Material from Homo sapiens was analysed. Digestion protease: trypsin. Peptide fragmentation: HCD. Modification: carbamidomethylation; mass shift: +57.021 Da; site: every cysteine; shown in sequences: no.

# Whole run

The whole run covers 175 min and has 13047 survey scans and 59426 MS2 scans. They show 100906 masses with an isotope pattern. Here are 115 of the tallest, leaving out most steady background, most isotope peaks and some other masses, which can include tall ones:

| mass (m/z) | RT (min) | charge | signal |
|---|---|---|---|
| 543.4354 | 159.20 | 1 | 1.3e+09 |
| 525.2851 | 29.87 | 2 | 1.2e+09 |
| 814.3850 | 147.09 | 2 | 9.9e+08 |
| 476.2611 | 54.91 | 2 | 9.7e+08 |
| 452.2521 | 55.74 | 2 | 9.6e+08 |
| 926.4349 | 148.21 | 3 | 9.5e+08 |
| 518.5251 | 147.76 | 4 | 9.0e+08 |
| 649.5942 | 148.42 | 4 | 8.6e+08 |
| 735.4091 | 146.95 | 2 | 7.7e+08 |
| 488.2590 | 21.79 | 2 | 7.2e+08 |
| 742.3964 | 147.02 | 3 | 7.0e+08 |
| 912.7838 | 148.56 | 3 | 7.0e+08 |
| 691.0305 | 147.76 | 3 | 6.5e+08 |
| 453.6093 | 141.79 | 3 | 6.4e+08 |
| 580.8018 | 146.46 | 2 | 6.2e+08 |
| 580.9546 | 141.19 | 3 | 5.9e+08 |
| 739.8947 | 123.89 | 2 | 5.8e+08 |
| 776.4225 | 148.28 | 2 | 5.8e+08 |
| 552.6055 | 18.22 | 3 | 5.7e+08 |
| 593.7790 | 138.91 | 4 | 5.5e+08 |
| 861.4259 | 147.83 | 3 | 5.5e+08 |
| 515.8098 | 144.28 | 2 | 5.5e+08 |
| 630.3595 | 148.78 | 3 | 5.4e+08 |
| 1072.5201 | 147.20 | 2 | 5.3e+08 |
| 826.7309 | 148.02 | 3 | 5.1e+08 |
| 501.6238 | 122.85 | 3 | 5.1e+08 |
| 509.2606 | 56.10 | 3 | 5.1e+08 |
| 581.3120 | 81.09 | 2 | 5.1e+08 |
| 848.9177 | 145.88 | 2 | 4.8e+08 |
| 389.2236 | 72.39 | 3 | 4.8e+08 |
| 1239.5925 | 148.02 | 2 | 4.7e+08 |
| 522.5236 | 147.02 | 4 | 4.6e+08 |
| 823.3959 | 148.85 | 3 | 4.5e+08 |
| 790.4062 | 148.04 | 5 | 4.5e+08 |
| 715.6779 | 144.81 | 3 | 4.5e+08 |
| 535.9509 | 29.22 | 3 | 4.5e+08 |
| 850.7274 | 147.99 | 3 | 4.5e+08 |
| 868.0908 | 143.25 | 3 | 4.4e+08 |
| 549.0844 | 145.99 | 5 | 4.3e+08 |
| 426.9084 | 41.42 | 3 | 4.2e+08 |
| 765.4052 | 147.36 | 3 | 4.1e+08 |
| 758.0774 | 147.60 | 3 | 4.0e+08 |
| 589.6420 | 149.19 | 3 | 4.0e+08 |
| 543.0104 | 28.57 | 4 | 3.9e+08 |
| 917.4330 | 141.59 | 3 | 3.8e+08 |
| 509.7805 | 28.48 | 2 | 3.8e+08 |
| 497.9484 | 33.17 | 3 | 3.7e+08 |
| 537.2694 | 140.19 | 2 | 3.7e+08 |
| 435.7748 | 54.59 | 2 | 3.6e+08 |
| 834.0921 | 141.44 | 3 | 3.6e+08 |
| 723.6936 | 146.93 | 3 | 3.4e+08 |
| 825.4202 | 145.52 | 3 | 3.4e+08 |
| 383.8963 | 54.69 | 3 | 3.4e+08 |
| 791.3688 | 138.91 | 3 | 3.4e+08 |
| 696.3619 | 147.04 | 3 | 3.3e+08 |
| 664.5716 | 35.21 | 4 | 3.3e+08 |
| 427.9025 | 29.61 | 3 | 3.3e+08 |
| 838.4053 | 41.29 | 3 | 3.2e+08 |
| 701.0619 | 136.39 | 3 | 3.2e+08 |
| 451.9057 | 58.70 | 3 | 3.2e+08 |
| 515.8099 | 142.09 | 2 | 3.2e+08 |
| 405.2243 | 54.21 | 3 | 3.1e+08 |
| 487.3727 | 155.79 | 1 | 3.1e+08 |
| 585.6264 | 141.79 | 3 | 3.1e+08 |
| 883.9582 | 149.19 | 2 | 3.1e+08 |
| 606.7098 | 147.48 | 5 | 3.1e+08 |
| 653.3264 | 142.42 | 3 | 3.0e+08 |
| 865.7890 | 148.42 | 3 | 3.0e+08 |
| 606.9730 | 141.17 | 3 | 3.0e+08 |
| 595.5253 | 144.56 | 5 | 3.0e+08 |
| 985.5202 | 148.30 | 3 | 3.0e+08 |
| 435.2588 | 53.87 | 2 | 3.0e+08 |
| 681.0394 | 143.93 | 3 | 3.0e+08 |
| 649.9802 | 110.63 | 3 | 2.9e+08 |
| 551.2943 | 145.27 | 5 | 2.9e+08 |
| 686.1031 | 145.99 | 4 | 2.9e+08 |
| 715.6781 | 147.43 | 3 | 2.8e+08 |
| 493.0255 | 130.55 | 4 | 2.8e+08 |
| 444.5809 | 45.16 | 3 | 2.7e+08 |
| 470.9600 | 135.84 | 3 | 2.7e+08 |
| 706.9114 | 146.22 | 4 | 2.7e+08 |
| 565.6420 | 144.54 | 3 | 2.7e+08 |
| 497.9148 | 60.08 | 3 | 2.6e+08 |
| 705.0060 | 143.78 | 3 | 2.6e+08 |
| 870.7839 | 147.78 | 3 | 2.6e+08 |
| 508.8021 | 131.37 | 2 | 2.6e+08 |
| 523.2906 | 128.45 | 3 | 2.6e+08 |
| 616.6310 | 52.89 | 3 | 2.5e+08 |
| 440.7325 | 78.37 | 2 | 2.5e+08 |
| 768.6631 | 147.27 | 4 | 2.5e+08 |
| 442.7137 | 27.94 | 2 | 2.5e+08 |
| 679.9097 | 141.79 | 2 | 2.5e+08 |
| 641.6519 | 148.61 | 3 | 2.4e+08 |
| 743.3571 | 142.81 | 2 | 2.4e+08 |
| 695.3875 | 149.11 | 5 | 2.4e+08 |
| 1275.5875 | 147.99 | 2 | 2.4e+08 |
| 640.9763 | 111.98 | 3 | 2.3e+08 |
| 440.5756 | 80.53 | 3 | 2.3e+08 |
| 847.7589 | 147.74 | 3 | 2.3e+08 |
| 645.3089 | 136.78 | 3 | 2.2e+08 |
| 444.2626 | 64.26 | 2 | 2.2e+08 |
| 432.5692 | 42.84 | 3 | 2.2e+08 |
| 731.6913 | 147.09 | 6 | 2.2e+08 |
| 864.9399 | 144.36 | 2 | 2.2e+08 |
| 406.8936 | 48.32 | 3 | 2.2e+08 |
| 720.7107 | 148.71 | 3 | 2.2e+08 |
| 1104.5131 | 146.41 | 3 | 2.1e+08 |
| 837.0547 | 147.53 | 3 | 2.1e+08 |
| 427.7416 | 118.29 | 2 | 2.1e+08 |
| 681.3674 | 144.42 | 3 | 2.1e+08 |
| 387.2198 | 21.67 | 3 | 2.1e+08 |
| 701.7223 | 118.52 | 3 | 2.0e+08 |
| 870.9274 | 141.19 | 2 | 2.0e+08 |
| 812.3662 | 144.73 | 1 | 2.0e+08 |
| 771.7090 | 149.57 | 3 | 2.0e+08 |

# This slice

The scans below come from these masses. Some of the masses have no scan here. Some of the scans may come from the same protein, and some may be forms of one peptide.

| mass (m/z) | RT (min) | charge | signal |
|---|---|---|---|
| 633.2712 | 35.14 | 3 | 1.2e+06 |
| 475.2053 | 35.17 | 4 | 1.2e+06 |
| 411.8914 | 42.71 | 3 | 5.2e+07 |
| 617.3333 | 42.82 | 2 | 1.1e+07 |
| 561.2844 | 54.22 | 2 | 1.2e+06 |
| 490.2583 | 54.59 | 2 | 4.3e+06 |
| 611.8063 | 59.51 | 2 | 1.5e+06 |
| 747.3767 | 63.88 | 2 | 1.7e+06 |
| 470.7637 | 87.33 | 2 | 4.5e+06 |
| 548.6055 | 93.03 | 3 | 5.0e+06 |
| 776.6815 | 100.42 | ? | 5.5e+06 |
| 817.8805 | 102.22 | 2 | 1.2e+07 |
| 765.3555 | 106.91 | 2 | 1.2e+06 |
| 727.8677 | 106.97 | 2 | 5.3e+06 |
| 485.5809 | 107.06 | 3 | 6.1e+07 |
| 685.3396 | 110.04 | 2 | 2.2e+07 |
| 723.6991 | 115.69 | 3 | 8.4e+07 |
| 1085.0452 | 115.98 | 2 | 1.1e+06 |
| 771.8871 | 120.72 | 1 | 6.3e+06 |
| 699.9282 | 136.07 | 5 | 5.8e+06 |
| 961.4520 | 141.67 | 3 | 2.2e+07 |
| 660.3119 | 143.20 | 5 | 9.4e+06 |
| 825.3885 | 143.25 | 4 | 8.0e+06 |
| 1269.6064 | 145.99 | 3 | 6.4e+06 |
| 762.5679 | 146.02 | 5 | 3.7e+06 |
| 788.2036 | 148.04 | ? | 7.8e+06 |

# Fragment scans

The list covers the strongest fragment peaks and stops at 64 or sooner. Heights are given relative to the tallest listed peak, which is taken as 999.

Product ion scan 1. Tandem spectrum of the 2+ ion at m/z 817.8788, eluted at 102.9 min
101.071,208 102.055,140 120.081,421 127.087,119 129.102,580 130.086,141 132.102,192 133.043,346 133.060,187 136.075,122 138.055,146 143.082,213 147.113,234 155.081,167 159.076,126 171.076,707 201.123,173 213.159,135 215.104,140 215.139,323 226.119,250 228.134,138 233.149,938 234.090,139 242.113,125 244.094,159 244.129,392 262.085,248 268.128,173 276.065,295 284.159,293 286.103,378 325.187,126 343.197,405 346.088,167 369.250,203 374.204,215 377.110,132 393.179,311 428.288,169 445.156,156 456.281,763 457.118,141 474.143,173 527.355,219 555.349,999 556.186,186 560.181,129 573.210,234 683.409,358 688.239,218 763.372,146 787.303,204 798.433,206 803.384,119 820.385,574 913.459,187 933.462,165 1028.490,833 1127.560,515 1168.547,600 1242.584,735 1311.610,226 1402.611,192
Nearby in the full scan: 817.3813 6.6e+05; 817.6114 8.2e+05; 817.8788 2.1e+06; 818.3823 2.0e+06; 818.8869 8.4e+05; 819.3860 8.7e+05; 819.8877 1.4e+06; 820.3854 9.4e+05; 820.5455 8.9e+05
Putative peptide: KDVIVQDDDVDCTL, confident
Protein: Protein kinase C gamma type (PRKCG, P05129)
Fragment ions: y1 at 132.102, y2 at 233.149, y3 at 393.179, b2 at 244.129, b3 at 343.197, b4 at 456.281, b5 at 555.349, b6 at 683.409, b7 at 798.433, b8 at 913.459, b9 at 1028.490, b10 at 1127.560, b11 at 1242.584, b12 at 1402.611, y2-H2O at 215.139, b2-H2O at 226.119, b3-H2O at 325.187, a4 at 428.288, a5 at 527.355, int VI at 213.159, int DV at 215.104, int VQ at 228.134, int CT-CO at 234.090, int QD at 244.094, int CT at 262.085, int DC at 276.065, int DDD at 346.088, int DCT at 377.110, int DDDV at 445.156, int QDDD at 474.143, immonium Q at 101.071, immonium C(cam) at 133.043

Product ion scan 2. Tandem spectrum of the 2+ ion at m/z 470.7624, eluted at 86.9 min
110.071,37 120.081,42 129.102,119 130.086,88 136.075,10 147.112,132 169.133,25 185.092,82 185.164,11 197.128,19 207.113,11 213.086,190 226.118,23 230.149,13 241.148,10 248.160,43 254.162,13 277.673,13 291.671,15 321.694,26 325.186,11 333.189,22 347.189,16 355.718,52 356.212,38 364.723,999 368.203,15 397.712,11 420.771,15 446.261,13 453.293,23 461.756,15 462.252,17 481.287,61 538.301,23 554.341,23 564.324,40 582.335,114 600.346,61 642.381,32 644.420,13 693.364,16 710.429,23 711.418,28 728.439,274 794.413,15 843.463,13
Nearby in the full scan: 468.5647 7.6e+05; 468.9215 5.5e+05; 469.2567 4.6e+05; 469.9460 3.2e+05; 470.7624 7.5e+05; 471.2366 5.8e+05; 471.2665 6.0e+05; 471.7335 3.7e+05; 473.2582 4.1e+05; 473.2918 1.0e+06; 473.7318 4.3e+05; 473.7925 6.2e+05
Putative peptide: PDPRNLTK, probable
Protein: Protein kinase C gamma type (PRKCG, P05129)
Fragment ions: y1 at 147.112, y2 at 248.160, y6 at 728.439, y6++ at 364.723, y7 at 843.463, b2 at 213.086, b6 at 693.364, b6++ at 347.189, b7 at 794.413, b7++ at 397.712, y1-H2O at 129.102, y1-NH3 at 130.086, y2-H2O at 230.149, y6-H2O at 710.429, y6-NH3 at 711.418, y6-H2O++ at 355.718, y6-NH3++ at 356.212, a2 at 185.092, parent-H2O++ at 461.756, parent-NH3++ at 462.252, int PR at 254.162, int PRN at 368.203, int PRNL at 481.287, int PRNLT at 582.335

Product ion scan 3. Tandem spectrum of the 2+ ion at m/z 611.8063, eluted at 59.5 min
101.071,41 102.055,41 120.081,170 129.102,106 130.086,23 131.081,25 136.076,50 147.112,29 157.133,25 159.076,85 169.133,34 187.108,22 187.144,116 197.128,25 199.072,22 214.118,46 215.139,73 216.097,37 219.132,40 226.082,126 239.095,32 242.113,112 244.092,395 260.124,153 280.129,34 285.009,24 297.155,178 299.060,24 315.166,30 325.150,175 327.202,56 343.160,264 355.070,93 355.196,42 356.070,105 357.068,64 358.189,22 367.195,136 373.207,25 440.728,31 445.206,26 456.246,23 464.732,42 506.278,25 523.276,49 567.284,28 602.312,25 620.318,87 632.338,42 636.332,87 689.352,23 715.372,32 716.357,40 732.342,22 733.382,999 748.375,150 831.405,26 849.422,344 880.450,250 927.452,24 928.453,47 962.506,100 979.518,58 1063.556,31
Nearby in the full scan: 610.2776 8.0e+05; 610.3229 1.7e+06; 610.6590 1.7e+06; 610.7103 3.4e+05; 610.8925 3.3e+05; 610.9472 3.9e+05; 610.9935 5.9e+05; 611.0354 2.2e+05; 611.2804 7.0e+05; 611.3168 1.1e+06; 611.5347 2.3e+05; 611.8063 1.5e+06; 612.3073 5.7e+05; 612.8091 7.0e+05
Putative peptide: ENVFPGTTTRT, probable
Protein: Protein kinase C gamma type (PRKCG, P05129)
Fragment ions: y6 at 636.332, y7 at 733.382, y7++ at 367.195, y8 at 880.450, y8++ at 440.728, y9 at 979.518, b2 at 244.092, b3 at 343.160, y7-H2O at 715.372, y7-NH3 at 716.357, y7-H2O++ at 358.189, b2-H2O at 226.082, b3-H2O at 325.150, a1 at 102.055, a2 at 216.097, a3 at 315.166, int GT-CO at 131.081, int GT at 159.076, int NV at 214.118, int GTT-H2O at 242.113, int GTT at 260.124, immonium F at 120.081

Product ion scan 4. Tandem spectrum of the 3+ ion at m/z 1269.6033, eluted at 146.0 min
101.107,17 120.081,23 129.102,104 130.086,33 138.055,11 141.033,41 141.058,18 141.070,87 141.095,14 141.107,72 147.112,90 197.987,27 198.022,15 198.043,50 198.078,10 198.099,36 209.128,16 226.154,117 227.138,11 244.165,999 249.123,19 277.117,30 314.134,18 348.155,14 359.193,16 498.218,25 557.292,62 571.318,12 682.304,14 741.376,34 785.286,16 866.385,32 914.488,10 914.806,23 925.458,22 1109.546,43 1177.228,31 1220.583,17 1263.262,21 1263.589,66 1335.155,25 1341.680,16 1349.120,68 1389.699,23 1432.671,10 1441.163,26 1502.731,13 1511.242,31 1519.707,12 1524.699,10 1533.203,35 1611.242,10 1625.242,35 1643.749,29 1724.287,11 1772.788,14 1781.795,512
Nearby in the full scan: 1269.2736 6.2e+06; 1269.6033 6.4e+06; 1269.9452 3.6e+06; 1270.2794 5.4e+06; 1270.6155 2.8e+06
Putative peptide: FEACNYPLELYERVRMGPSSSPIPSPSPSPTDPK isolated at M+1, probable
Protein: Protein kinase C gamma type (PRKCG, P05129)
Fragment ions: y1 at 147.112, y2 at 244.165, y3 at 359.193, y5 at 557.292, y7 at 741.376, y9 at 925.458, y11 at 1109.546, y25++ at 1341.680, b2 at 277.117, b3 at 348.155, b6 at 785.286, b23++ at 1349.120, b25++ at 1441.163, b27++ at 1533.203, b29++ at 1625.242, y1-H2O at 129.102, y1-NH3 at 130.086, y2-H2O at 226.154, y2-NH3 at 227.138, y14-NH3 at 1389.699, y28-NH3++ at 1502.731, b25-NH3++ at 1432.671, b27-NH3++ at 1524.699, a2 at 249.123, parent-H2O+++ at 1263.262, parent-NH3+++ at 1263.589, int PTD at 314.134, int PSPTD at 498.218, immonium K at 101.107, immonium F at 120.081

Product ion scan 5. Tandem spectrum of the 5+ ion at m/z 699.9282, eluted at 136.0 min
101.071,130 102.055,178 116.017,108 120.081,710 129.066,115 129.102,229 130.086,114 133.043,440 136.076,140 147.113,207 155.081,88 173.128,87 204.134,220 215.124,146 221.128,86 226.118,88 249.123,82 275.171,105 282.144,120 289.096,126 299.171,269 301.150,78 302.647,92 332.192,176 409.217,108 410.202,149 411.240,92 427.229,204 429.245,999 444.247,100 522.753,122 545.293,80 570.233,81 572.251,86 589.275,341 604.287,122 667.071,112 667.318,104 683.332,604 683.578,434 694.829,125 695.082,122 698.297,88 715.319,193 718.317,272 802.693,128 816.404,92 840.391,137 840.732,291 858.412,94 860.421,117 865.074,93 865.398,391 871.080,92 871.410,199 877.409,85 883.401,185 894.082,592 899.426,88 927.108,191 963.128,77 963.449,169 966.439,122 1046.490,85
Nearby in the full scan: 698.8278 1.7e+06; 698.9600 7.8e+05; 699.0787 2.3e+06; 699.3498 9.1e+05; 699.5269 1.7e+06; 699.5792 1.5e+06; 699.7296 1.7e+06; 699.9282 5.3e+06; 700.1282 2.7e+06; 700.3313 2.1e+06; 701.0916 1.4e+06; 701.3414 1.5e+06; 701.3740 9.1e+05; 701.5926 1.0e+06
Putative peptide: QGLQCQVCSFVVHRRCHEFVTFECPGAGK isolated at M+2, confident
Protein: Protein kinase C gamma type (PRKCG, P05129)
Fragment ions: y1 at 147.113, y2 at 204.134, y3 at 275.171, y4 at 332.192, y5 at 429.245, y5++ at 215.124, y6 at 589.275, y7 at 718.317, y9 at 966.439, y21+++ at 840.732, y22+++ at 894.082, y23+++ at 927.108, b3 at 299.171, b4 at 427.229, b6 at 715.319, y1-H2O at 129.102, y1-NH3 at 130.086, y6-NH3 at 572.251, b3-NH3 at 282.144, b4-H2O at 409.217, b4-NH3 at 410.202, b5-NH3 at 570.233, b6-NH3 at 698.297, a1 at 101.071, int GA at 129.066, int PG at 155.081, int TF-CO at 221.128, int PGA at 226.118, int TF at 249.123, int QC at 289.096, immonium E at 102.055, immonium F at 120.081, immonium C(cam) at 133.043

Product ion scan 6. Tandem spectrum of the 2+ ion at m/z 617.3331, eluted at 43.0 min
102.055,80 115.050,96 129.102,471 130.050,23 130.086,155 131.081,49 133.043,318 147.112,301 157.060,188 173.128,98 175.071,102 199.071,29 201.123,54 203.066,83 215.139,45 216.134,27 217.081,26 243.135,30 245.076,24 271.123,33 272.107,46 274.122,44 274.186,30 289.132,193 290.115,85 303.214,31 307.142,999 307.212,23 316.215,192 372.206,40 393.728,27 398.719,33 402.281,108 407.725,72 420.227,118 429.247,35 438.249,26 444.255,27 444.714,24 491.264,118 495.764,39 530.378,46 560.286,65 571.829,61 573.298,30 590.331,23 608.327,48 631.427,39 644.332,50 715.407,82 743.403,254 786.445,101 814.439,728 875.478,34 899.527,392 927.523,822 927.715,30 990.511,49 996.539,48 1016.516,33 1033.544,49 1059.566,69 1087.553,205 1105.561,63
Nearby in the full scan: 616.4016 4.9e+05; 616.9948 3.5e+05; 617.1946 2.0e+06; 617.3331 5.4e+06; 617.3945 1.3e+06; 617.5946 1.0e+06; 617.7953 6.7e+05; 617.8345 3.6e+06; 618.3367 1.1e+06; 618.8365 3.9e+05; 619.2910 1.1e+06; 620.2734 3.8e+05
Putative peptide: SLSREAVAICK, confident
Protein: Protein kinase C gamma type (PRKCG, P05129)
Fragment ions: y1 at 147.112, y2 at 307.142, y3 at 420.227, y4 at 491.264, y5 at 590.331, y9 at 1033.544, b2 at 201.123, b4 at 444.255, b5 at 573.298, b6 at 644.332, b7 at 743.403, b7++ at 372.206, b8 at 814.439, b8++ at 407.725, b9 at 927.523, b10 at 1087.553, y1-H2O at 129.102, y1-NH3 at 130.086, y2-H2O at 289.132, y2-NH3 at 290.115, y9-NH3 at 1016.516, b8-H2O++ at 398.719, a2 at 173.128, a7 at 715.407, a8 at 786.445, a9 at 899.527, a10 at 1059.566, parent-H2O++ at 608.327, int IC at 274.122, immonium E at 102.055, immonium C(cam) at 133.043

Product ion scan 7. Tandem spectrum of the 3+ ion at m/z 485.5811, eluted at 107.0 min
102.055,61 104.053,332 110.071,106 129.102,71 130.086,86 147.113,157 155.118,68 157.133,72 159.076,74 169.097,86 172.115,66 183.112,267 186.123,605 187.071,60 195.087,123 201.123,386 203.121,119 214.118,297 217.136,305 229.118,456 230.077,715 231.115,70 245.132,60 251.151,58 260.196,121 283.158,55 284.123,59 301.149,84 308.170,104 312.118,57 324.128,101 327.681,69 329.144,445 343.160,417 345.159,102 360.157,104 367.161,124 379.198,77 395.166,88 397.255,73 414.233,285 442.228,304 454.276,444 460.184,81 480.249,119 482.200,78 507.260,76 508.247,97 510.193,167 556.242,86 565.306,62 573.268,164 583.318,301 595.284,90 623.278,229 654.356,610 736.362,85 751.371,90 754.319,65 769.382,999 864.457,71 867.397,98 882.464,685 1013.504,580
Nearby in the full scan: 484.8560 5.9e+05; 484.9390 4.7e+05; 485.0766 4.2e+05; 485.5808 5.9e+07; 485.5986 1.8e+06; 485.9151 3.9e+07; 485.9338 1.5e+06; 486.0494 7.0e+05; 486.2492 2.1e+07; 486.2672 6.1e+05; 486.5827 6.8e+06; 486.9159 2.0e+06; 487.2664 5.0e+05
Putative peptide: LDNVMLDAEGHIK, confident
Protein: Protein kinase C gamma type (PRKCG, P05129)
Fragment ions: y1 at 147.113, y2 at 260.196, y3 at 397.255, y4 at 454.276, y5 at 583.318, y6 at 654.356, y6++ at 327.681, y7 at 769.382, y8 at 882.464, y9 at 1013.504, y9++ at 507.260, b2 at 229.118, b3 at 343.160, b4 at 442.228, b5 at 573.268, y1-H2O at 129.102, y1-NH3 at 130.086, y5-H2O at 565.306, y5-H2O++ at 283.158, y7-H2O at 751.371, y8-H2O at 864.457, b5-NH3 at 556.242, a2 at 201.123, a4 at 414.233, int DA-CO at 159.076, int NV-CO at 186.123, int DA at 187.071, int GH at 195.087, int VM-CO at 203.121, int NV at 214.118, int ML-CO at 217.136, int DN at 230.077, int VM at 231.115, int ML at 245.132, int HI at 251.151, int GHI at 308.170, int EGH at 324.128, int DNV at 329.144, int NVM at 345.159, int MLD at 360.157, int AEGH at 395.166, int DNVM at 460.184, immonium E at 102.055, immonium M at 104.053, immonium H at 110.071

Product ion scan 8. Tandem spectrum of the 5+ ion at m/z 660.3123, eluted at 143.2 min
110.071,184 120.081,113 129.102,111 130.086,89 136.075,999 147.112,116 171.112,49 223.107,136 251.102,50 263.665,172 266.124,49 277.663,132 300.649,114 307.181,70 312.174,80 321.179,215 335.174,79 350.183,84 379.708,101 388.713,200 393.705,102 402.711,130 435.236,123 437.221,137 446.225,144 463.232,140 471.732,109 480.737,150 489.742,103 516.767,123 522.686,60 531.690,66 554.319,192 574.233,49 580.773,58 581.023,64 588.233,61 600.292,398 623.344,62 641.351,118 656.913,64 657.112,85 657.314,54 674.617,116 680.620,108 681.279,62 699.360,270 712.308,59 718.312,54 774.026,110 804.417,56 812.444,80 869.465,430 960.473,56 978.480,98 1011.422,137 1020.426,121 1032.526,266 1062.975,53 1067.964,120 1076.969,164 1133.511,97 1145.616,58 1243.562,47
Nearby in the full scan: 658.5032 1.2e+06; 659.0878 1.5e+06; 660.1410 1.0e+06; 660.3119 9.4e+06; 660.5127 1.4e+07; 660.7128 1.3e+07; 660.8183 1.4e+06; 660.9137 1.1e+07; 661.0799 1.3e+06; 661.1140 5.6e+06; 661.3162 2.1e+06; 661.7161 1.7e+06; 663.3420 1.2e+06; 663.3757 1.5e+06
Putative peptide: FRLHSYSSPTFCDHCGSLLYGLVHQGMK, confident
Protein: Protein kinase C gamma type (PRKCG, P05129)
Fragment ions: y1 at 147.112, y3 at 335.174, y4 at 463.232, y5 at 600.292, y5++ at 300.649, y6 at 699.360, y6++ at 350.183, y7 at 812.444, y8 at 869.465, y8++ at 435.236, y9 at 1032.526, y9++ at 516.767, y10 at 1145.616, y20+++ at 774.026, b4 at 554.319, b4++ at 277.663, b5 at 641.351, b5++ at 321.179, b6 at 804.417, b6++ at 402.711, b7++ at 446.225, b8 at 978.480, b8++ at 489.742, b17++ at 1020.426, b17+++ at 680.620, b18++ at 1076.969, b18+++ at 718.312, b19++ at 1133.511, b21++ at 1243.562, y1-H2O at 129.102, y1-NH3 at 130.086, b5-H2O at 623.344, b5-H2O++ at 312.174, b6-H2O++ at 393.705, b7-H2O++ at 437.221, b8-H2O at 960.473, b8-H2O++ at 480.737, b17-H2O++ at 1011.422, b18-H2O++ at 1067.964, parent-NH3^5 at 656.913, int GL at 171.112, int SY-CO at 223.107, int SY at 251.102, int HQ at 266.124, immonium H at 110.071, immonium F at 120.081, immonium Y at 136.075, parent-NH3^5 M+1 at 657.112, parent-NH3^5 M+2 at 657.314

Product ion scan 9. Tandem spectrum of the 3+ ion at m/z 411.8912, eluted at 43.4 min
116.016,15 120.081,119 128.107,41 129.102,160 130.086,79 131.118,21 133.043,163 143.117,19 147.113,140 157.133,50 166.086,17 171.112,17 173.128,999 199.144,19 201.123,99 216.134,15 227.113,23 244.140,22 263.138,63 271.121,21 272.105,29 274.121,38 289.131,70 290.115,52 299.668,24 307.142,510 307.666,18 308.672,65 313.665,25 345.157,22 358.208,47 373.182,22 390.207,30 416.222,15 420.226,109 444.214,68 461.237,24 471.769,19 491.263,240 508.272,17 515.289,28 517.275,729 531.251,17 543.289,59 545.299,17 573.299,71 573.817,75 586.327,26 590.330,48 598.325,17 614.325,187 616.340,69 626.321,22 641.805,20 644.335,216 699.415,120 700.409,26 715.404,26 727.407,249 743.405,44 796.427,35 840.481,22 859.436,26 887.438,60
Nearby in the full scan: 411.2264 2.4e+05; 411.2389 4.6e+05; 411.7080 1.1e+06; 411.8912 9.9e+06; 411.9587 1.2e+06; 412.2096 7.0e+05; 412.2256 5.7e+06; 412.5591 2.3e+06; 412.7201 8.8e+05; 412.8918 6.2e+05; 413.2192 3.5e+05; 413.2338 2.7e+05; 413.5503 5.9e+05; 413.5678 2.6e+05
Same neutral mass as scan 6, in a different charge state and at about the same time. Shared peaks include scan 6's b5, b6, b7, y1, y2, y3, y4 and y5.
Putative peptide: SLSREAVAICK, confident
Protein: Protein kinase C gamma type (PRKCG, P05129)
Fragment ions: y1 at 147.113, y2 at 307.142, y3 at 420.226, y4 at 491.263, y5 at 590.330, y9++ at 517.275, y10++ at 573.817, b2 at 201.123, b5 at 573.299, b6 at 644.335, b7 at 743.405, y1-H2O at 129.102, y1-NH3 at 130.086, y2-H2O at 289.131, y2-NH3 at 290.115, y9-H2O++ at 508.272, b6-H2O at 626.321, b6-H2O++ at 313.665, b8-H2O at 796.427, a2 at 173.128, a5 at 545.299, a6 at 616.340, a7 at 715.404, int AV-CO at 143.117, int AV at 171.112, int SR at 244.140, int IC at 274.121, int AIC at 345.157, int SRE at 373.182, immonium C(cam) at 133.043

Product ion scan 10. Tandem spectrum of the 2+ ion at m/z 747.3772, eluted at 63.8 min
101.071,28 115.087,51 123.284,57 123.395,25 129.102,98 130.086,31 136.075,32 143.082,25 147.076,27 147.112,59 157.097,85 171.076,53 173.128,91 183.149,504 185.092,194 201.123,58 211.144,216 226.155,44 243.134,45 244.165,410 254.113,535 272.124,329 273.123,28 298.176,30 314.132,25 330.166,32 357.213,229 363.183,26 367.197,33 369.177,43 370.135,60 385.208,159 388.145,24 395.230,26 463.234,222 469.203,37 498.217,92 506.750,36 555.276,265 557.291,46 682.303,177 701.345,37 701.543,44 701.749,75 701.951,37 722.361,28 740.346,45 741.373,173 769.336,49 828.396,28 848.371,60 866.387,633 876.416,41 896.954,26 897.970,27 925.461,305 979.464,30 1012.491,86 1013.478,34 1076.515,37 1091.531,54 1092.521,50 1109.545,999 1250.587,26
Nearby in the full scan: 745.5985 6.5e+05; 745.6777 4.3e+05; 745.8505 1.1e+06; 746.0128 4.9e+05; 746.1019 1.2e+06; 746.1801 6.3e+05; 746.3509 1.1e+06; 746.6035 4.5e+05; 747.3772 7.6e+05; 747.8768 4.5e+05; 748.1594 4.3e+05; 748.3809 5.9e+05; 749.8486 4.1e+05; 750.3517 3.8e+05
Putative peptide: SSPIPSPSPSPTDPK, confident
Protein: Protein kinase C gamma type (PRKCG, P05129)
Fragment ions: y1 at 147.112, y2 at 244.165, y5 at 557.291, y7 at 741.373, y9 at 925.461, y9++ at 463.234, y10 at 1012.491, y10++ at 506.750, y11 at 1109.545, y11++ at 555.276, b3 at 272.124, b4 at 385.208, b13 at 1250.587, y1-H2O at 129.102, y1-NH3 at 130.086, y2-H2O at 226.155, y11-H2O at 1091.531, y11-NH3 at 1092.521, b3-H2O at 254.113, b4-H2O at 367.197, a2 at 147.076, a4 at 357.213, int SP-CO at 157.097, int PI-CO at 183.149, int SP at 185.092, int PI at 211.144, int SPI at 298.176, int PTD at 314.132, int PSPS at 369.177, int SPIP at 395.230, int PSPTD at 498.217

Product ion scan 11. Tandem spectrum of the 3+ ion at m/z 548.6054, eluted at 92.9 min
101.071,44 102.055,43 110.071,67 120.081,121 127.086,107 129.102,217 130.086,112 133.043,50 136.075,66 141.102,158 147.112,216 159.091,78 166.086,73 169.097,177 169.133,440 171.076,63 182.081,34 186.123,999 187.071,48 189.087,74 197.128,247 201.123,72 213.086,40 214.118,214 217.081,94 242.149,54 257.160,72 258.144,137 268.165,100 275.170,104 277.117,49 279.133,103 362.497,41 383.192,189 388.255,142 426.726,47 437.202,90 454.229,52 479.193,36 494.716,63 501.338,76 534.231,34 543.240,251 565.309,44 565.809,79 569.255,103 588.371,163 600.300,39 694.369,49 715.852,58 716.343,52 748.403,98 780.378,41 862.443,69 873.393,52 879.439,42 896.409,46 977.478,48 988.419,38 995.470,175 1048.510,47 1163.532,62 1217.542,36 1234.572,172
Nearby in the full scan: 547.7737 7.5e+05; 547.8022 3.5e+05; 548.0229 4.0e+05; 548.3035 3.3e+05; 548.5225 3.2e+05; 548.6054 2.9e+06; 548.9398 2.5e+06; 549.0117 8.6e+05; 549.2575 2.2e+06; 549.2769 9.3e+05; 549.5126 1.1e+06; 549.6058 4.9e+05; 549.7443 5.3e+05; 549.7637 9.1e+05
Putative peptide: NVPVADADNCSLLQK, confident
Protein: Protein kinase C gamma type (PRKCG, P05129)
Fragment ions: y1 at 147.112, y2 at 275.170, y3 at 388.255, y4 at 501.338, y5 at 588.371, y6 at 748.403, y7 at 862.443, y8 at 977.478, y9 at 1048.510, y10 at 1163.532, y11 at 1234.572, y13++ at 715.852, b2 at 214.118, b9 at 896.409, y1-H2O at 129.102, y1-NH3 at 130.086, y2-H2O at 257.160, y2-NH3 at 258.144, y11-NH3 at 1217.542, a2 at 186.123, int PVA at 268.165, int PVAD at 383.192, int PVADA at 454.229, int PVADAD at 569.255, immonium Q at 101.071, immonium C(cam) at 133.043

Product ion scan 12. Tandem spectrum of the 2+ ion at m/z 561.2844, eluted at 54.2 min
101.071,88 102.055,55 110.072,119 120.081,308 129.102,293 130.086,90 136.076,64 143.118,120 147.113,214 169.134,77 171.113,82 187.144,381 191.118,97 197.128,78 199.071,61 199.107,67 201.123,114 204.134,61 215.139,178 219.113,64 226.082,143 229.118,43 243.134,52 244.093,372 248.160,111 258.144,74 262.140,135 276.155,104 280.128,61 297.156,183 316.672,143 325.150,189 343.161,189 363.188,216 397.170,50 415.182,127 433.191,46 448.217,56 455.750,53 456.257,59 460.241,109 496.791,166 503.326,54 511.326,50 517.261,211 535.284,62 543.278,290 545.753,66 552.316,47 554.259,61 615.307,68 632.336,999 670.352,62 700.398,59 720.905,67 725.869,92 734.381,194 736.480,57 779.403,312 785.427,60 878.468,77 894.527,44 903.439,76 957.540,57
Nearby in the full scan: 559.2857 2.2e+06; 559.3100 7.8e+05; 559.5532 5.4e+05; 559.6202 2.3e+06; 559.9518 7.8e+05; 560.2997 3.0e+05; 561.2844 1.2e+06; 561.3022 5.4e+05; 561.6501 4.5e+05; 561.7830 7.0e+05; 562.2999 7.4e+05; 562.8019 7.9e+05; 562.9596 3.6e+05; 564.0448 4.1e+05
Relative to scan 3, the neutral mass is about 101.04 Da lighter. The peaks in common include scan 3's b2 and b3. Moved by the same mass, divided by the ion's charge: scan 3's y6 to 535.284 (y5 here), y7 to 632.336 (y6 here), y7++ to 316.672 (y6++ here), y8 to 779.403 (y7 here), y9 to 878.468 (y8 here).
Putative peptide: ENVFPGTTTR, probable
Protein: Protein kinase C gamma type (PRKCG, P05129)
Fragment ions: y5 at 535.284, y6 at 632.336, y6++ at 316.672, y7 at 779.403, y8 at 878.468, b2 at 244.093, b3 at 343.161, y6-NH3 at 615.307, b2-H2O at 226.082, b3-H2O at 325.150, a1 at 102.055, immonium F at 120.081

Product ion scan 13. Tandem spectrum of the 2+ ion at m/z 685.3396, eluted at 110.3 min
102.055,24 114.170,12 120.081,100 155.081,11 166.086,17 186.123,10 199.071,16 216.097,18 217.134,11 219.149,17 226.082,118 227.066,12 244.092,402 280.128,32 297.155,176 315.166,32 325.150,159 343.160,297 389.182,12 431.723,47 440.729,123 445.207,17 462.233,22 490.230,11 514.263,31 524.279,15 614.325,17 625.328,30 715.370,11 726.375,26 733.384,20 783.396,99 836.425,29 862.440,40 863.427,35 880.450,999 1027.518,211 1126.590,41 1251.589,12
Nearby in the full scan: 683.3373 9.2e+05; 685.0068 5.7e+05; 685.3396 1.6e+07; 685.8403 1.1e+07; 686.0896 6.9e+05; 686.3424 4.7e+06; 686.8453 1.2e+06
Relative to scan 3, this peptide measures about 147.07 Da heavier. The peaks in common include scan 3's b2 and b3. Shifted by that mass, divided by the ion's charge: scan 3's y6 to 783.396 (y7 here), y7 to 880.450 (y8 here), y7++ to 440.729 (y8++ here), y8 to 1027.518 (y9 here), y8++ to 514.263 (y9++ here).
Putative peptide: ENVFPGTTTRTF, confident
Protein: Protein kinase C gamma type (PRKCG, P05129)
Fragment ions: y1 at 166.086, y4 at 524.279, y5 at 625.328, y6 at 726.375, y7 at 783.396, y8 at 880.450, y8++ at 440.729, y9 at 1027.518, y9++ at 514.263, y10 at 1126.590, b2 at 244.092, b3 at 343.160, b4 at 490.230, y8-H2O at 862.440, y8-NH3 at 863.427, y8-H2O++ at 431.723, b2-H2O at 226.082, b2-NH3 at 227.066, b3-H2O at 325.150, a1 at 102.055, a2 at 216.097, a3 at 315.166, a4 at 462.233, int PG at 155.081, int PGTTTR at 614.325, immonium F at 120.081

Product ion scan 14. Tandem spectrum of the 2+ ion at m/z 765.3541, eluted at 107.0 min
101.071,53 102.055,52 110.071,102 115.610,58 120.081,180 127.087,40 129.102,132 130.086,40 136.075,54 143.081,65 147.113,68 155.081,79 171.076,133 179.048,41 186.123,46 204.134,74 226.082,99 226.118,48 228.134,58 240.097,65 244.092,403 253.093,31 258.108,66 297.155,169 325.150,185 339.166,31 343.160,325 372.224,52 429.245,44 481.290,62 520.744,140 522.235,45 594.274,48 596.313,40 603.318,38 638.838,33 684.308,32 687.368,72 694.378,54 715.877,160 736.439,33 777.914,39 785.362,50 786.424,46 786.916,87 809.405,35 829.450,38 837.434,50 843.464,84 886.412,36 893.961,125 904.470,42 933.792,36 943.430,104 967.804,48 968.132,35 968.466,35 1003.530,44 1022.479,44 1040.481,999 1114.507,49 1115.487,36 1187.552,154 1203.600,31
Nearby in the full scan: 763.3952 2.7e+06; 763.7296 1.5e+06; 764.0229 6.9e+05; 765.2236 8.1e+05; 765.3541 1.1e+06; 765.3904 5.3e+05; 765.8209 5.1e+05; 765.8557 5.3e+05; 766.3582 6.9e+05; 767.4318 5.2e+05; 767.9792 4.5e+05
Relative to scan 13, this peptide measures about 160.03 Da heavier. The peaks in common include that scan's b2 and b3. Moved by the same mass: that scan's y4 to 684.308 (y5 here), y5 to 785.362 (y6 here), y6 to 886.412 (y7 here), y7 to 943.430 (y8 here), y8 to 1040.481 (y9 here).
Putative peptide: ENVFPGTTTRTFC, confident
Protein: Protein kinase C gamma type (PRKCG, P05129)
Fragment ions: y1 at 179.048, y5 at 684.308, y6 at 785.362, y7 at 886.412, y8 at 943.430, y9 at 1040.481, y9++ at 520.744, y10 at 1187.552, y10++ at 594.274, b2 at 244.092, b3 at 343.160, y9-H2O at 1022.479, b2-H2O at 226.082, b3-H2O at 325.150, a1 at 102.055, int PG-CO at 127.087, int PG at 155.081, immonium F at 120.081

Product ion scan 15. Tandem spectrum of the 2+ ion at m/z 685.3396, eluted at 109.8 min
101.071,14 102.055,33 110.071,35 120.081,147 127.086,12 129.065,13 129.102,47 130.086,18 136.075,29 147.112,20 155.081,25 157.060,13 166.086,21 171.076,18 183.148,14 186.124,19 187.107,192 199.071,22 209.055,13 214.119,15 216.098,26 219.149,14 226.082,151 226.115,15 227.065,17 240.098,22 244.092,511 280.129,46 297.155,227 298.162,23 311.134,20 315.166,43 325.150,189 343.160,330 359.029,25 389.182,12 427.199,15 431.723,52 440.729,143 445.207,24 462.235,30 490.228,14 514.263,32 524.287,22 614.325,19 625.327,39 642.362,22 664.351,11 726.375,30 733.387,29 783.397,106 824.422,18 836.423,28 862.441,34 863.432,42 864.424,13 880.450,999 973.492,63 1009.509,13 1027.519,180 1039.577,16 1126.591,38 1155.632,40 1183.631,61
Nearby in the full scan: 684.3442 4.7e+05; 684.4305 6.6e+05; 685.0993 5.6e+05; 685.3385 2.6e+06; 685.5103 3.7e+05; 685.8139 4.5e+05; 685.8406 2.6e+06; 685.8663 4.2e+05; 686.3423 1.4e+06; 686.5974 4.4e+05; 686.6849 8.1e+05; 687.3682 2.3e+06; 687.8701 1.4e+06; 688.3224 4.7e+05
The same precursor as scan 13. The peaks in common include scan 13's y5, y6, y7, y8, y8++, y9, y9++ and y10.
Putative peptide: ENVFPGTTTRTF, confident
Protein: Protein kinase C gamma type (PRKCG, P05129)
Fragment ions: y1 at 166.086, y5 at 625.327, y6 at 726.375, y7 at 783.397, y8 at 880.450, y8++ at 440.729, y9 at 1027.519, y9++ at 514.263, y10 at 1126.591, b2 at 244.092, b3 at 343.160, b4 at 490.228, y8-H2O at 862.441, y8-H2O++ at 431.723, y9-H2O at 1009.509, b2-H2O at 226.082, b2-NH3 at 227.065, b3-H2O at 325.150, a1 at 102.055, a2 at 216.098, a3 at 315.166, a4 at 462.235, int PG-CO at 127.086, int PG at 155.081, int NV-CO at 186.124, int NV at 214.119, int PGTTTR at 614.325, immonium F at 120.081

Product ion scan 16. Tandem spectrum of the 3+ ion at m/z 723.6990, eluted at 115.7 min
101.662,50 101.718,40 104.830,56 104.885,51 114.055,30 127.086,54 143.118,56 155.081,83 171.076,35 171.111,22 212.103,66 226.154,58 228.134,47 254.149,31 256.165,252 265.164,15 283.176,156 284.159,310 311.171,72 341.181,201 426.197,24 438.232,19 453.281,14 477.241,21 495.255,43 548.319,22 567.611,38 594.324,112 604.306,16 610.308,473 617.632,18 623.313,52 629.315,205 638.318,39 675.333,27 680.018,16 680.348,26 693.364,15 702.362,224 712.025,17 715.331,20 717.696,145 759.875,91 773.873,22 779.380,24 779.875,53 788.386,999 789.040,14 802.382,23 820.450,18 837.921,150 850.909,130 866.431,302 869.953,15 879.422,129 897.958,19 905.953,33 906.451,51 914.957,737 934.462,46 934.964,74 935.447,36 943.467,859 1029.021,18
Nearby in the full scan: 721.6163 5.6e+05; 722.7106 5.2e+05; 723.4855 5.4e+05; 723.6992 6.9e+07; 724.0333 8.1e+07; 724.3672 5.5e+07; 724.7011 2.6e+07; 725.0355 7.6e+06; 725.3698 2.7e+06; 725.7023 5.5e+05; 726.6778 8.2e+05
Putative peptide: (ac)-AGLGPGVGDSEGGPRPLFCRK, confident
Protein: Protein kinase C gamma type (PRKCG, P05129)
Fragment ions: y4 at 610.308, y6 at 820.450, y12++ at 702.362, y13++ at 759.875, y14++ at 788.386, y15++ at 837.921, y16++ at 866.431, y17++ at 914.957, y18++ at 943.467, y18+++ at 629.315, b1 at 114.055, b2 at 171.076, b3 at 284.159, b4 at 341.181, b5 at 438.232, b6 at 495.255, b7 at 594.324, y12-H2O++ at 693.364, y14-H2O++ at 779.380, y14-NH3++ at 779.875, y17-H2O++ at 905.953, y17-NH3++ at 906.451, y18-H2O++ at 934.462, b6-H2O at 477.241, b16-NH3++ at 715.331, a3 at 256.165, parent-H2O+++ at 717.696, int GP-CO at 127.086, int GL-CO at 143.118, int GP at 155.081, int GL at 171.111, int GPG at 212.103, int GLG at 228.134, int PGV at 254.149, int GPGV at 311.171, int PGVGD at 426.197, y18-H2O++ M+1 at 934.964

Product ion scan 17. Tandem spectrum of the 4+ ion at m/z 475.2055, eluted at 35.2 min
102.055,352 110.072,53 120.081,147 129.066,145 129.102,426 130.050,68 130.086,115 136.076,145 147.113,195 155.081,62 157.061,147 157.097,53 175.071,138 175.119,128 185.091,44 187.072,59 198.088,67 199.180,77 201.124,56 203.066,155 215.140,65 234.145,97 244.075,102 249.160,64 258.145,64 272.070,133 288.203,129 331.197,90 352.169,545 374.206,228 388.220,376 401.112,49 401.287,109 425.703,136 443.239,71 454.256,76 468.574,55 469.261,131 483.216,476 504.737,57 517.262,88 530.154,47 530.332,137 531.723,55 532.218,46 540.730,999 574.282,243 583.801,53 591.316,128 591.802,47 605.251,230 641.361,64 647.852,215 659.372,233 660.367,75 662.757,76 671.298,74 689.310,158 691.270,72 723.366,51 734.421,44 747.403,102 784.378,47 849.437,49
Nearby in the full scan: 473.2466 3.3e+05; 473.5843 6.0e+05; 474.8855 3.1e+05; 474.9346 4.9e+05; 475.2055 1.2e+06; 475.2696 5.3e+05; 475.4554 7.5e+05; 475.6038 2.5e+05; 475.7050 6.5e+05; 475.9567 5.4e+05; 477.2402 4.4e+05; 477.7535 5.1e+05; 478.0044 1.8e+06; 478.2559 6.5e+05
Putative peptide: RRSGMDFDDEDGEGPSK, confident
Protein: Aryl hydrocarbon receptor nuclear translocator 2 (ARNT2, Q9HBZ2)
Fragment ions: y1 at 147.113, y2 at 234.145, y3 at 331.197, y4 at 388.220, y5 at 517.262, y6 at 574.282, y7 at 689.310, b6++ at 352.169, b7++ at 425.703, b8++ at 483.216, b9++ at 540.730, b10++ at 605.251, b12++ at 691.270, y1-H2O at 129.102, y1-NH3 at 130.086, y3-H2O++ at 157.097, y7-H2O at 671.298, b9-H2O++ at 531.723, b9-NH3++ at 532.218, int GP at 155.081, int PS at 185.091, int GE at 187.072, immonium E at 102.055, immonium F at 120.081

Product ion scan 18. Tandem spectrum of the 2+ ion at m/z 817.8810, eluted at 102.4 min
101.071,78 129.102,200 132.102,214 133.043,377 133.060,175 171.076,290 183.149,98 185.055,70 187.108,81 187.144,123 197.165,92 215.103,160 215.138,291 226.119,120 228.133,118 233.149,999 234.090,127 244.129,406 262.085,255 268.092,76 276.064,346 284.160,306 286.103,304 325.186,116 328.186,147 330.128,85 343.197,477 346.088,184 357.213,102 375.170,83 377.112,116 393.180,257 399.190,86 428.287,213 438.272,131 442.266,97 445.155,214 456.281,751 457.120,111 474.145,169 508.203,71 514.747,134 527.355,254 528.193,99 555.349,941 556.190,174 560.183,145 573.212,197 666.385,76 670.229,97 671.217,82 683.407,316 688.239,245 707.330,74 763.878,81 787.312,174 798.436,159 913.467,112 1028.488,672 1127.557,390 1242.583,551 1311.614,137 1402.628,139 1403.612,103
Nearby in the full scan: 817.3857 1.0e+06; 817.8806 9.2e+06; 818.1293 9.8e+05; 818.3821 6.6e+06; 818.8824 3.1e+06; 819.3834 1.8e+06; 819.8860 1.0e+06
The same precursor as scan 1. Shared peaks include scan 1's b7, b8, b9, b10, b11, y1, y2 and y3.
Putative peptide: KDVIVQDDDVDCTL, confident
Protein: Protein kinase C gamma type (PRKCG, P05129)
Fragment ions: y1 at 132.102, y2 at 233.149, y3 at 393.180, y4 at 508.203, b2 at 244.129, b3 at 343.197, b4 at 456.281, b5 at 555.349, b6 at 683.407, b7 at 798.436, b8 at 913.467, b9 at 1028.488, b9++ at 514.747, b10 at 1127.557, b11 at 1242.583, y2-H2O at 215.138, y3-H2O at 375.170, b2-H2O at 226.119, b3-H2O at 325.186, b4-H2O at 438.272, b6-NH3 at 666.385, a4 at 428.287, a5 at 527.355, int DV-CO at 187.108, int DV at 215.103, int VQ at 228.133, int CT-CO at 234.090, int CT at 262.085, int DC at 276.064, int DVI at 328.186, int DDV at 330.128, int DDD at 346.088, int DCT at 377.112, int DDDV at 445.155, int QDDD at 474.145, immonium Q at 101.071, immonium C(cam) at 133.043

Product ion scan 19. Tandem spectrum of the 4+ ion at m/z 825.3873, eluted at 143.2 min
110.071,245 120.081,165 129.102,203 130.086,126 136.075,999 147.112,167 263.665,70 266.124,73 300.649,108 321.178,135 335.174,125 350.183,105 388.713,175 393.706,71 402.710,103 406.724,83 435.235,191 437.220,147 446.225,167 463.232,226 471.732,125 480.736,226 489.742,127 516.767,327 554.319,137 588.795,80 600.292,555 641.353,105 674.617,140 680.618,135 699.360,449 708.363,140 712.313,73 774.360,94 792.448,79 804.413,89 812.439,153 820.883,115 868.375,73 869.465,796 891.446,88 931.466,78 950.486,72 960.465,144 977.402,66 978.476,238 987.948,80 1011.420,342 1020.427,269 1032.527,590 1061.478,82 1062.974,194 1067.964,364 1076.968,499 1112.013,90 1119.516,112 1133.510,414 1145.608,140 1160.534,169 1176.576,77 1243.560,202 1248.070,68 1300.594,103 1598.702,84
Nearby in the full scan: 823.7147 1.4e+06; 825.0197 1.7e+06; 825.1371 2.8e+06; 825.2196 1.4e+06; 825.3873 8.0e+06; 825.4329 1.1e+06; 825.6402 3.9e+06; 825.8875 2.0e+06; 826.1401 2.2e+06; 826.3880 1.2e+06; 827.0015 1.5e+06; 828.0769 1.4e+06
Putative peptide: FRLHSYSSPTFCDHCGSLLYGLVHQGMK isolated at M+1, confident
Protein: Protein kinase C gamma type (PRKCG, P05129)
Fragment ions: y1 at 147.112, y3 at 335.174, y4 at 463.232, y5 at 600.292, y5++ at 300.649, y6 at 699.360, y6++ at 350.183, y7 at 812.439, y7++ at 406.724, y8 at 869.465, y8++ at 435.235, y9 at 1032.527, y9++ at 516.767, y10 at 1145.608, y17++ at 987.948, y18++ at 1061.478, y19++ at 1112.013, y20++ at 1160.534, b4 at 554.319, b5 at 641.353, b5++ at 321.178, b6 at 804.413, b6++ at 402.710, b7 at 891.446, b7++ at 446.225, b8 at 978.476, b8++ at 489.742, b10 at 1176.576, b10++ at 588.795, b13 at 1598.702, b17++ at 1020.427, b17+++ at 680.618, b18++ at 1076.968, b19++ at 1133.510, b21++ at 1243.560, y1-H2O at 129.102, y1-NH3 at 130.086, b6-H2O++ at 393.706, b7-H2O++ at 437.220, b8-H2O at 960.465, b8-H2O++ at 480.736, b17-H2O++ at 1011.420, b18-H2O++ at 1067.964, a8 at 950.486, parent-NH3++++ at 820.883, int HQ at 266.124, immonium H at 110.071, immonium F at 120.081, immonium Y at 136.075

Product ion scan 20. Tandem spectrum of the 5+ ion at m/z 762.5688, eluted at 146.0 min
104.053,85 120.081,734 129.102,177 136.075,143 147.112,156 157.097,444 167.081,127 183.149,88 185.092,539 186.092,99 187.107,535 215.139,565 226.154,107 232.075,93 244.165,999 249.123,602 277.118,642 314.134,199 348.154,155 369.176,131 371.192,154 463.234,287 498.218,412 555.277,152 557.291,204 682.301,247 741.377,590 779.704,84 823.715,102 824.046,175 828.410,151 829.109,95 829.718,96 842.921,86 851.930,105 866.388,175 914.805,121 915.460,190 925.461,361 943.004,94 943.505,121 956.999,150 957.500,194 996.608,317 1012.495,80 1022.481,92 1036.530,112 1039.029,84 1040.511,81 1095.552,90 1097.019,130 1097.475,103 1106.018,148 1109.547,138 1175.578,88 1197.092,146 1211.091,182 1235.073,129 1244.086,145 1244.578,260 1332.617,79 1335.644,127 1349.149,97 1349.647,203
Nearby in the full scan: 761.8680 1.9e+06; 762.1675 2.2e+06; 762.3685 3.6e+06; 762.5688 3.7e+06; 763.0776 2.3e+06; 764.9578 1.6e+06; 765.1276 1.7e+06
Putative peptide: FEACNYPLELYERVRMGPSSSPIPSPSPSPTDPK isolated at M+3, likely or FEACN(deam)YPLELYERVRMGPSSSPIPSPSPSPTDPK isolated at M+2, unlikely
Protein: Protein kinase C gamma type (PRKCG, P05129)
Fragment ions, taking the likeliest candidate: y1 at 147.112, y2 at 244.165, y5 at 557.291, y7 at 741.377, y7++ at 371.192, y8 at 828.410, y9 at 925.461, y9++ at 463.234, y10 at 1012.495, y11 at 1109.547, y11++ at 555.277, b2 at 277.118, b3 at 348.154, b21+++ at 829.718, b23++ at 1349.149, b27+++ at 1022.481, y1-H2O at 129.102, y2-H2O at 226.154, b21-H2O++ at 1235.073, a2 at 249.123, int PS-CO at 157.097, int PS-H2O at 167.081, int PS at 185.092, int AC at 232.075, int PTD at 314.134, int PSPS at 369.176, int PSPTD at 498.218, immonium M at 104.053, immonium F at 120.081, immonium Y at 136.075, b23++ M+1 at 1349.647

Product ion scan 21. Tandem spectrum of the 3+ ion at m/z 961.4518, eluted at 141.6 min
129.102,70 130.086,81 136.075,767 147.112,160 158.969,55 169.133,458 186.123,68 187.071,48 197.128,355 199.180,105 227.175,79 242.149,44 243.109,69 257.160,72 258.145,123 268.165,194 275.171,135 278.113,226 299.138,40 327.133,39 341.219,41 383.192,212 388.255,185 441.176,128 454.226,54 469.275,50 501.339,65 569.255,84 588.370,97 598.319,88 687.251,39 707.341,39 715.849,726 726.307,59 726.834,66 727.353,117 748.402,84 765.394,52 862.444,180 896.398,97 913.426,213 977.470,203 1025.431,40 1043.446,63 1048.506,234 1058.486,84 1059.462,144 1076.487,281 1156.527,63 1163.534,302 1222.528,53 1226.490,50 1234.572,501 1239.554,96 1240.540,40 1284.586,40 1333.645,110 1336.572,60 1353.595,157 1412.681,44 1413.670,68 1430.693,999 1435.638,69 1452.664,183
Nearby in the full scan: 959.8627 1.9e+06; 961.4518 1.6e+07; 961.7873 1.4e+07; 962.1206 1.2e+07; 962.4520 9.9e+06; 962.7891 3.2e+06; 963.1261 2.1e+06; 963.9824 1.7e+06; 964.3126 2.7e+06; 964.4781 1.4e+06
Against scan 11, the neutral mass is about 1238.54 Da heavier. Shared peaks include that scan's y5, y6, y7, y8, y9, y10, y11 and y13++. Shifted by that mass: scan 11's b2 to 1452.664 (b12 here).
Putative peptide: LLNQEEGEYYNVPVADADNCSLLQK, confident
Protein: Protein kinase C gamma type (PRKCG, P05129)
Fragment ions: y1 at 147.112, y2 at 275.171, y3 at 388.255, y4 at 501.339, y5 at 588.370, y6 at 748.402, y7 at 862.444, y8 at 977.470, y9 at 1048.506, y10 at 1163.534, y11 at 1234.572, y12 at 1333.645, y13 at 1430.693, y13++ at 715.849, b2 at 227.175, b3 at 341.219, b4 at 469.275, b5 at 598.319, b8 at 913.426, b9 at 1076.487, b10 at 1239.554, b11 at 1353.595, b12 at 1452.664, y1-H2O at 129.102, y1-NH3 at 130.086, y2-H2O at 257.160, y2-NH3 at 258.145, y13-H2O at 1412.681, y13-NH3 at 1413.670, y13-NH3++ at 707.341, b8-NH3 at 896.398, b9-H2O at 1058.486, b9-NH3 at 1059.462, b10-NH3 at 1222.528, b11-NH3 at 1336.572, b12-NH3 at 1435.638, a2 at 199.180, int VP-CO at 169.133, int EG at 187.071, int VP at 197.128, int LQ at 242.149, int NQ at 243.109, int PVA at 268.165, int YN at 278.113, int YY-CO at 299.138, int YY at 327.133, int PVAD at 383.192, int YYN at 441.176, int PVADA at 454.226, int PVADAD at 569.255, immonium Y at 136.075

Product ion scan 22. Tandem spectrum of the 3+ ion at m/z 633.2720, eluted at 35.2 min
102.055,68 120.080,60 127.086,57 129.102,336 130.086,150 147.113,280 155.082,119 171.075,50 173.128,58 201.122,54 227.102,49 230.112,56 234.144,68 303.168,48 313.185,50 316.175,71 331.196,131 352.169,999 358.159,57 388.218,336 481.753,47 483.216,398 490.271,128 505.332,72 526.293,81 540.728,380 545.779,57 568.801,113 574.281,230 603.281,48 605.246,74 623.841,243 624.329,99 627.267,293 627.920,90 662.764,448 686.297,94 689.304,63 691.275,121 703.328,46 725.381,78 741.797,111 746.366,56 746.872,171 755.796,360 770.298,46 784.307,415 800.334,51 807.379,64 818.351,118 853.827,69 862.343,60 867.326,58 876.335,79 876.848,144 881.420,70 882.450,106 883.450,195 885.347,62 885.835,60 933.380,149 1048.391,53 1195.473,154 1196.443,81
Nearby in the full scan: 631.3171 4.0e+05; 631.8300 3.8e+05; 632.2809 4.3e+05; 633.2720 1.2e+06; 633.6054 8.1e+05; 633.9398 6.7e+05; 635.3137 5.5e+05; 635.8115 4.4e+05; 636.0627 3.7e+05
The same neutral mass as scan 17, in a different charge state and at about the same time. The peaks in common include that scan's b10++, b12++, y1, y2, y3, y4, y6 and y7.
Putative peptide: RRSGMDFDDEDGEGPSK, confident
Protein: Aryl hydrocarbon receptor nuclear translocator 2 (ARNT2, Q9HBZ2)
Fragment ions: y1 at 147.113, y2 at 234.144, y3 at 331.196, y4 at 388.218, y6 at 574.281, y7 at 689.304, y8 at 818.351, y9 at 933.380, y11 at 1195.473, b6 at 703.328, b6++ at 352.169, b8++ at 483.216, b9++ at 540.728, b10++ at 605.246, b11++ at 662.764, b12++ at 691.275, b13++ at 755.796, b14++ at 784.307, y1-H2O at 129.102, y1-NH3 at 130.086, y3-H2O at 313.185, y8-H2O at 800.334, y16-H2O++ at 862.343, b6-NH3 at 686.297, parent-H2O+++ at 627.267, int GP-CO at 127.086, int GP at 155.082, immonium E at 102.055, immonium F at 120.080

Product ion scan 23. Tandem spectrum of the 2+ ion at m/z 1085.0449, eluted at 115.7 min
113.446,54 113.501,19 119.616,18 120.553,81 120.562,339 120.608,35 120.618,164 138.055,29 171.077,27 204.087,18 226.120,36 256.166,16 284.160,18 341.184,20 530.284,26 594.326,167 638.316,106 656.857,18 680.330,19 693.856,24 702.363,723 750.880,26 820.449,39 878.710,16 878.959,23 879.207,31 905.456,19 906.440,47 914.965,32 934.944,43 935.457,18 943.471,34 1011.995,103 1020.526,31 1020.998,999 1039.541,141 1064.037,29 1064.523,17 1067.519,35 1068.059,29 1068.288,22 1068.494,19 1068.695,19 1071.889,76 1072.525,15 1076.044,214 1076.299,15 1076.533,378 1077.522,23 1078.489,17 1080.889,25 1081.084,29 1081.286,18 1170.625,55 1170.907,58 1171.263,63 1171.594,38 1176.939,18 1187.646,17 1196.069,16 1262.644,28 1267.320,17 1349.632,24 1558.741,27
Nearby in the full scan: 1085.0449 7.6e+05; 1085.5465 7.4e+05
The same neutral mass as scan 16, at another charge and at about the same time. Recurring here: scan 16's b2, b3, b4, b7, y6, y12++, y17++ and y18++.
Putative peptide: (ac)-AGLGPGVGDSEGGPRPLFCRK, probable
Protein: Protein kinase C gamma type (PRKCG, P05129)
Fragment ions: y6 at 820.449, y10 at 1187.646, y12++ at 702.363, y17++ at 914.965, y18++ at 943.471, b2 at 171.077, b3 at 284.160, b4 at 341.184, b7 at 594.326, b20++ at 1011.995, y10-NH3 at 1170.625, y12-NH3++ at 693.856, y13-H2O++ at 750.880, y14-NH3 at 1558.741, y17-NH3++ at 906.440, b13-H2O at 1078.489, a3 at 256.166, parent-H2O++ at 1076.044, parent-NH3++ at 1076.533

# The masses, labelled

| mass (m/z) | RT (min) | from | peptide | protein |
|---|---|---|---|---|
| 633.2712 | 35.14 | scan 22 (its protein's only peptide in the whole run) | RRSGMDFDDEDGEGPSK | ARNT2 (rests on one peptide) |
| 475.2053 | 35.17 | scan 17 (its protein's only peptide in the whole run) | RRSGMDFDDEDGEGPSK | ARNT2 (rests on one peptide) |
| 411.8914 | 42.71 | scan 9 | SLSREAVAICK | PRKCG |
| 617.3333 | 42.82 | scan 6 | SLSREAVAICK | PRKCG |
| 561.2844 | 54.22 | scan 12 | ENVFPGTTTR | PRKCG |
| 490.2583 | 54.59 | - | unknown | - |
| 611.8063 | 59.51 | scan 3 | ENVFPGTTTRT | PRKCG |
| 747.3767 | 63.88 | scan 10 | SSPIPSPSPSPTDPK | PRKCG |
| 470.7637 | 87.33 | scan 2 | PDPRNLTK | PRKCG |
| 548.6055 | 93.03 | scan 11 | NVPVADADNCSLLQK | PRKCG |
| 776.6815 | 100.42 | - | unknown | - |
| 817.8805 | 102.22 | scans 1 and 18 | KDVIVQDDDVDCTL | PRKCG |
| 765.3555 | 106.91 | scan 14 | ENVFPGTTTRTFC | PRKCG |
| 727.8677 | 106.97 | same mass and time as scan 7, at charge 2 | LDNVMLDAEGHIK | PRKCG |
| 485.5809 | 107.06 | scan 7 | LDNVMLDAEGHIK | PRKCG |
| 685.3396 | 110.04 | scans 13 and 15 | ENVFPGTTTRTF | PRKCG |
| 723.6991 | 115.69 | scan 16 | (ac)-AGLGPGVGDSEGGPRPLFCRK | PRKCG |
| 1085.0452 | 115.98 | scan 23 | (ac)-AGLGPGVGDSEGGPRPLFCRK | PRKCG |
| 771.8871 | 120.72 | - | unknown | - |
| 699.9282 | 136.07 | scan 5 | QGLQCQVCSFVVHRRCHEFVTFECPGAGK isolated at M+2 | PRKCG |
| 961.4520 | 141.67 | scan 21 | LLNQEEGEYYNVPVADADNCSLLQK | PRKCG |
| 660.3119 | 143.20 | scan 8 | FRLHSYSSPTFCDHCGSLLYGLVHQGMK | PRKCG |
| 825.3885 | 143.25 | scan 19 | FRLHSYSSPTFCDHCGSLLYGLVHQGMK isolated at M+1 | PRKCG |
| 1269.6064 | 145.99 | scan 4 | FEACNYPLELYERVRMGPSSSPIPSPSPSPTDPK isolated at M+1 | PRKCG |
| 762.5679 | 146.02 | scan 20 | FEACNYPLELYERVRMGPSSSPIPSPSPSPTDPK isolated at M+3 (uncertain) | PRKCG |
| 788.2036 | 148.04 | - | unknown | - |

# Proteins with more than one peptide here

- Scans 1, 2, 3, 4, 5, 6, 7, 8, 9, 10, 11, 12, 13, 14, 15, 16, 18, 19, 20, 21 and 23: 15 peptides of Protein kinase C gamma type (PRKCG, P05129). These scans cover residues 2-22, 62-90, 103-130, 202-209, 277-335, 384-397, 483-495, 504-516 and 577-587 of its 697 residues.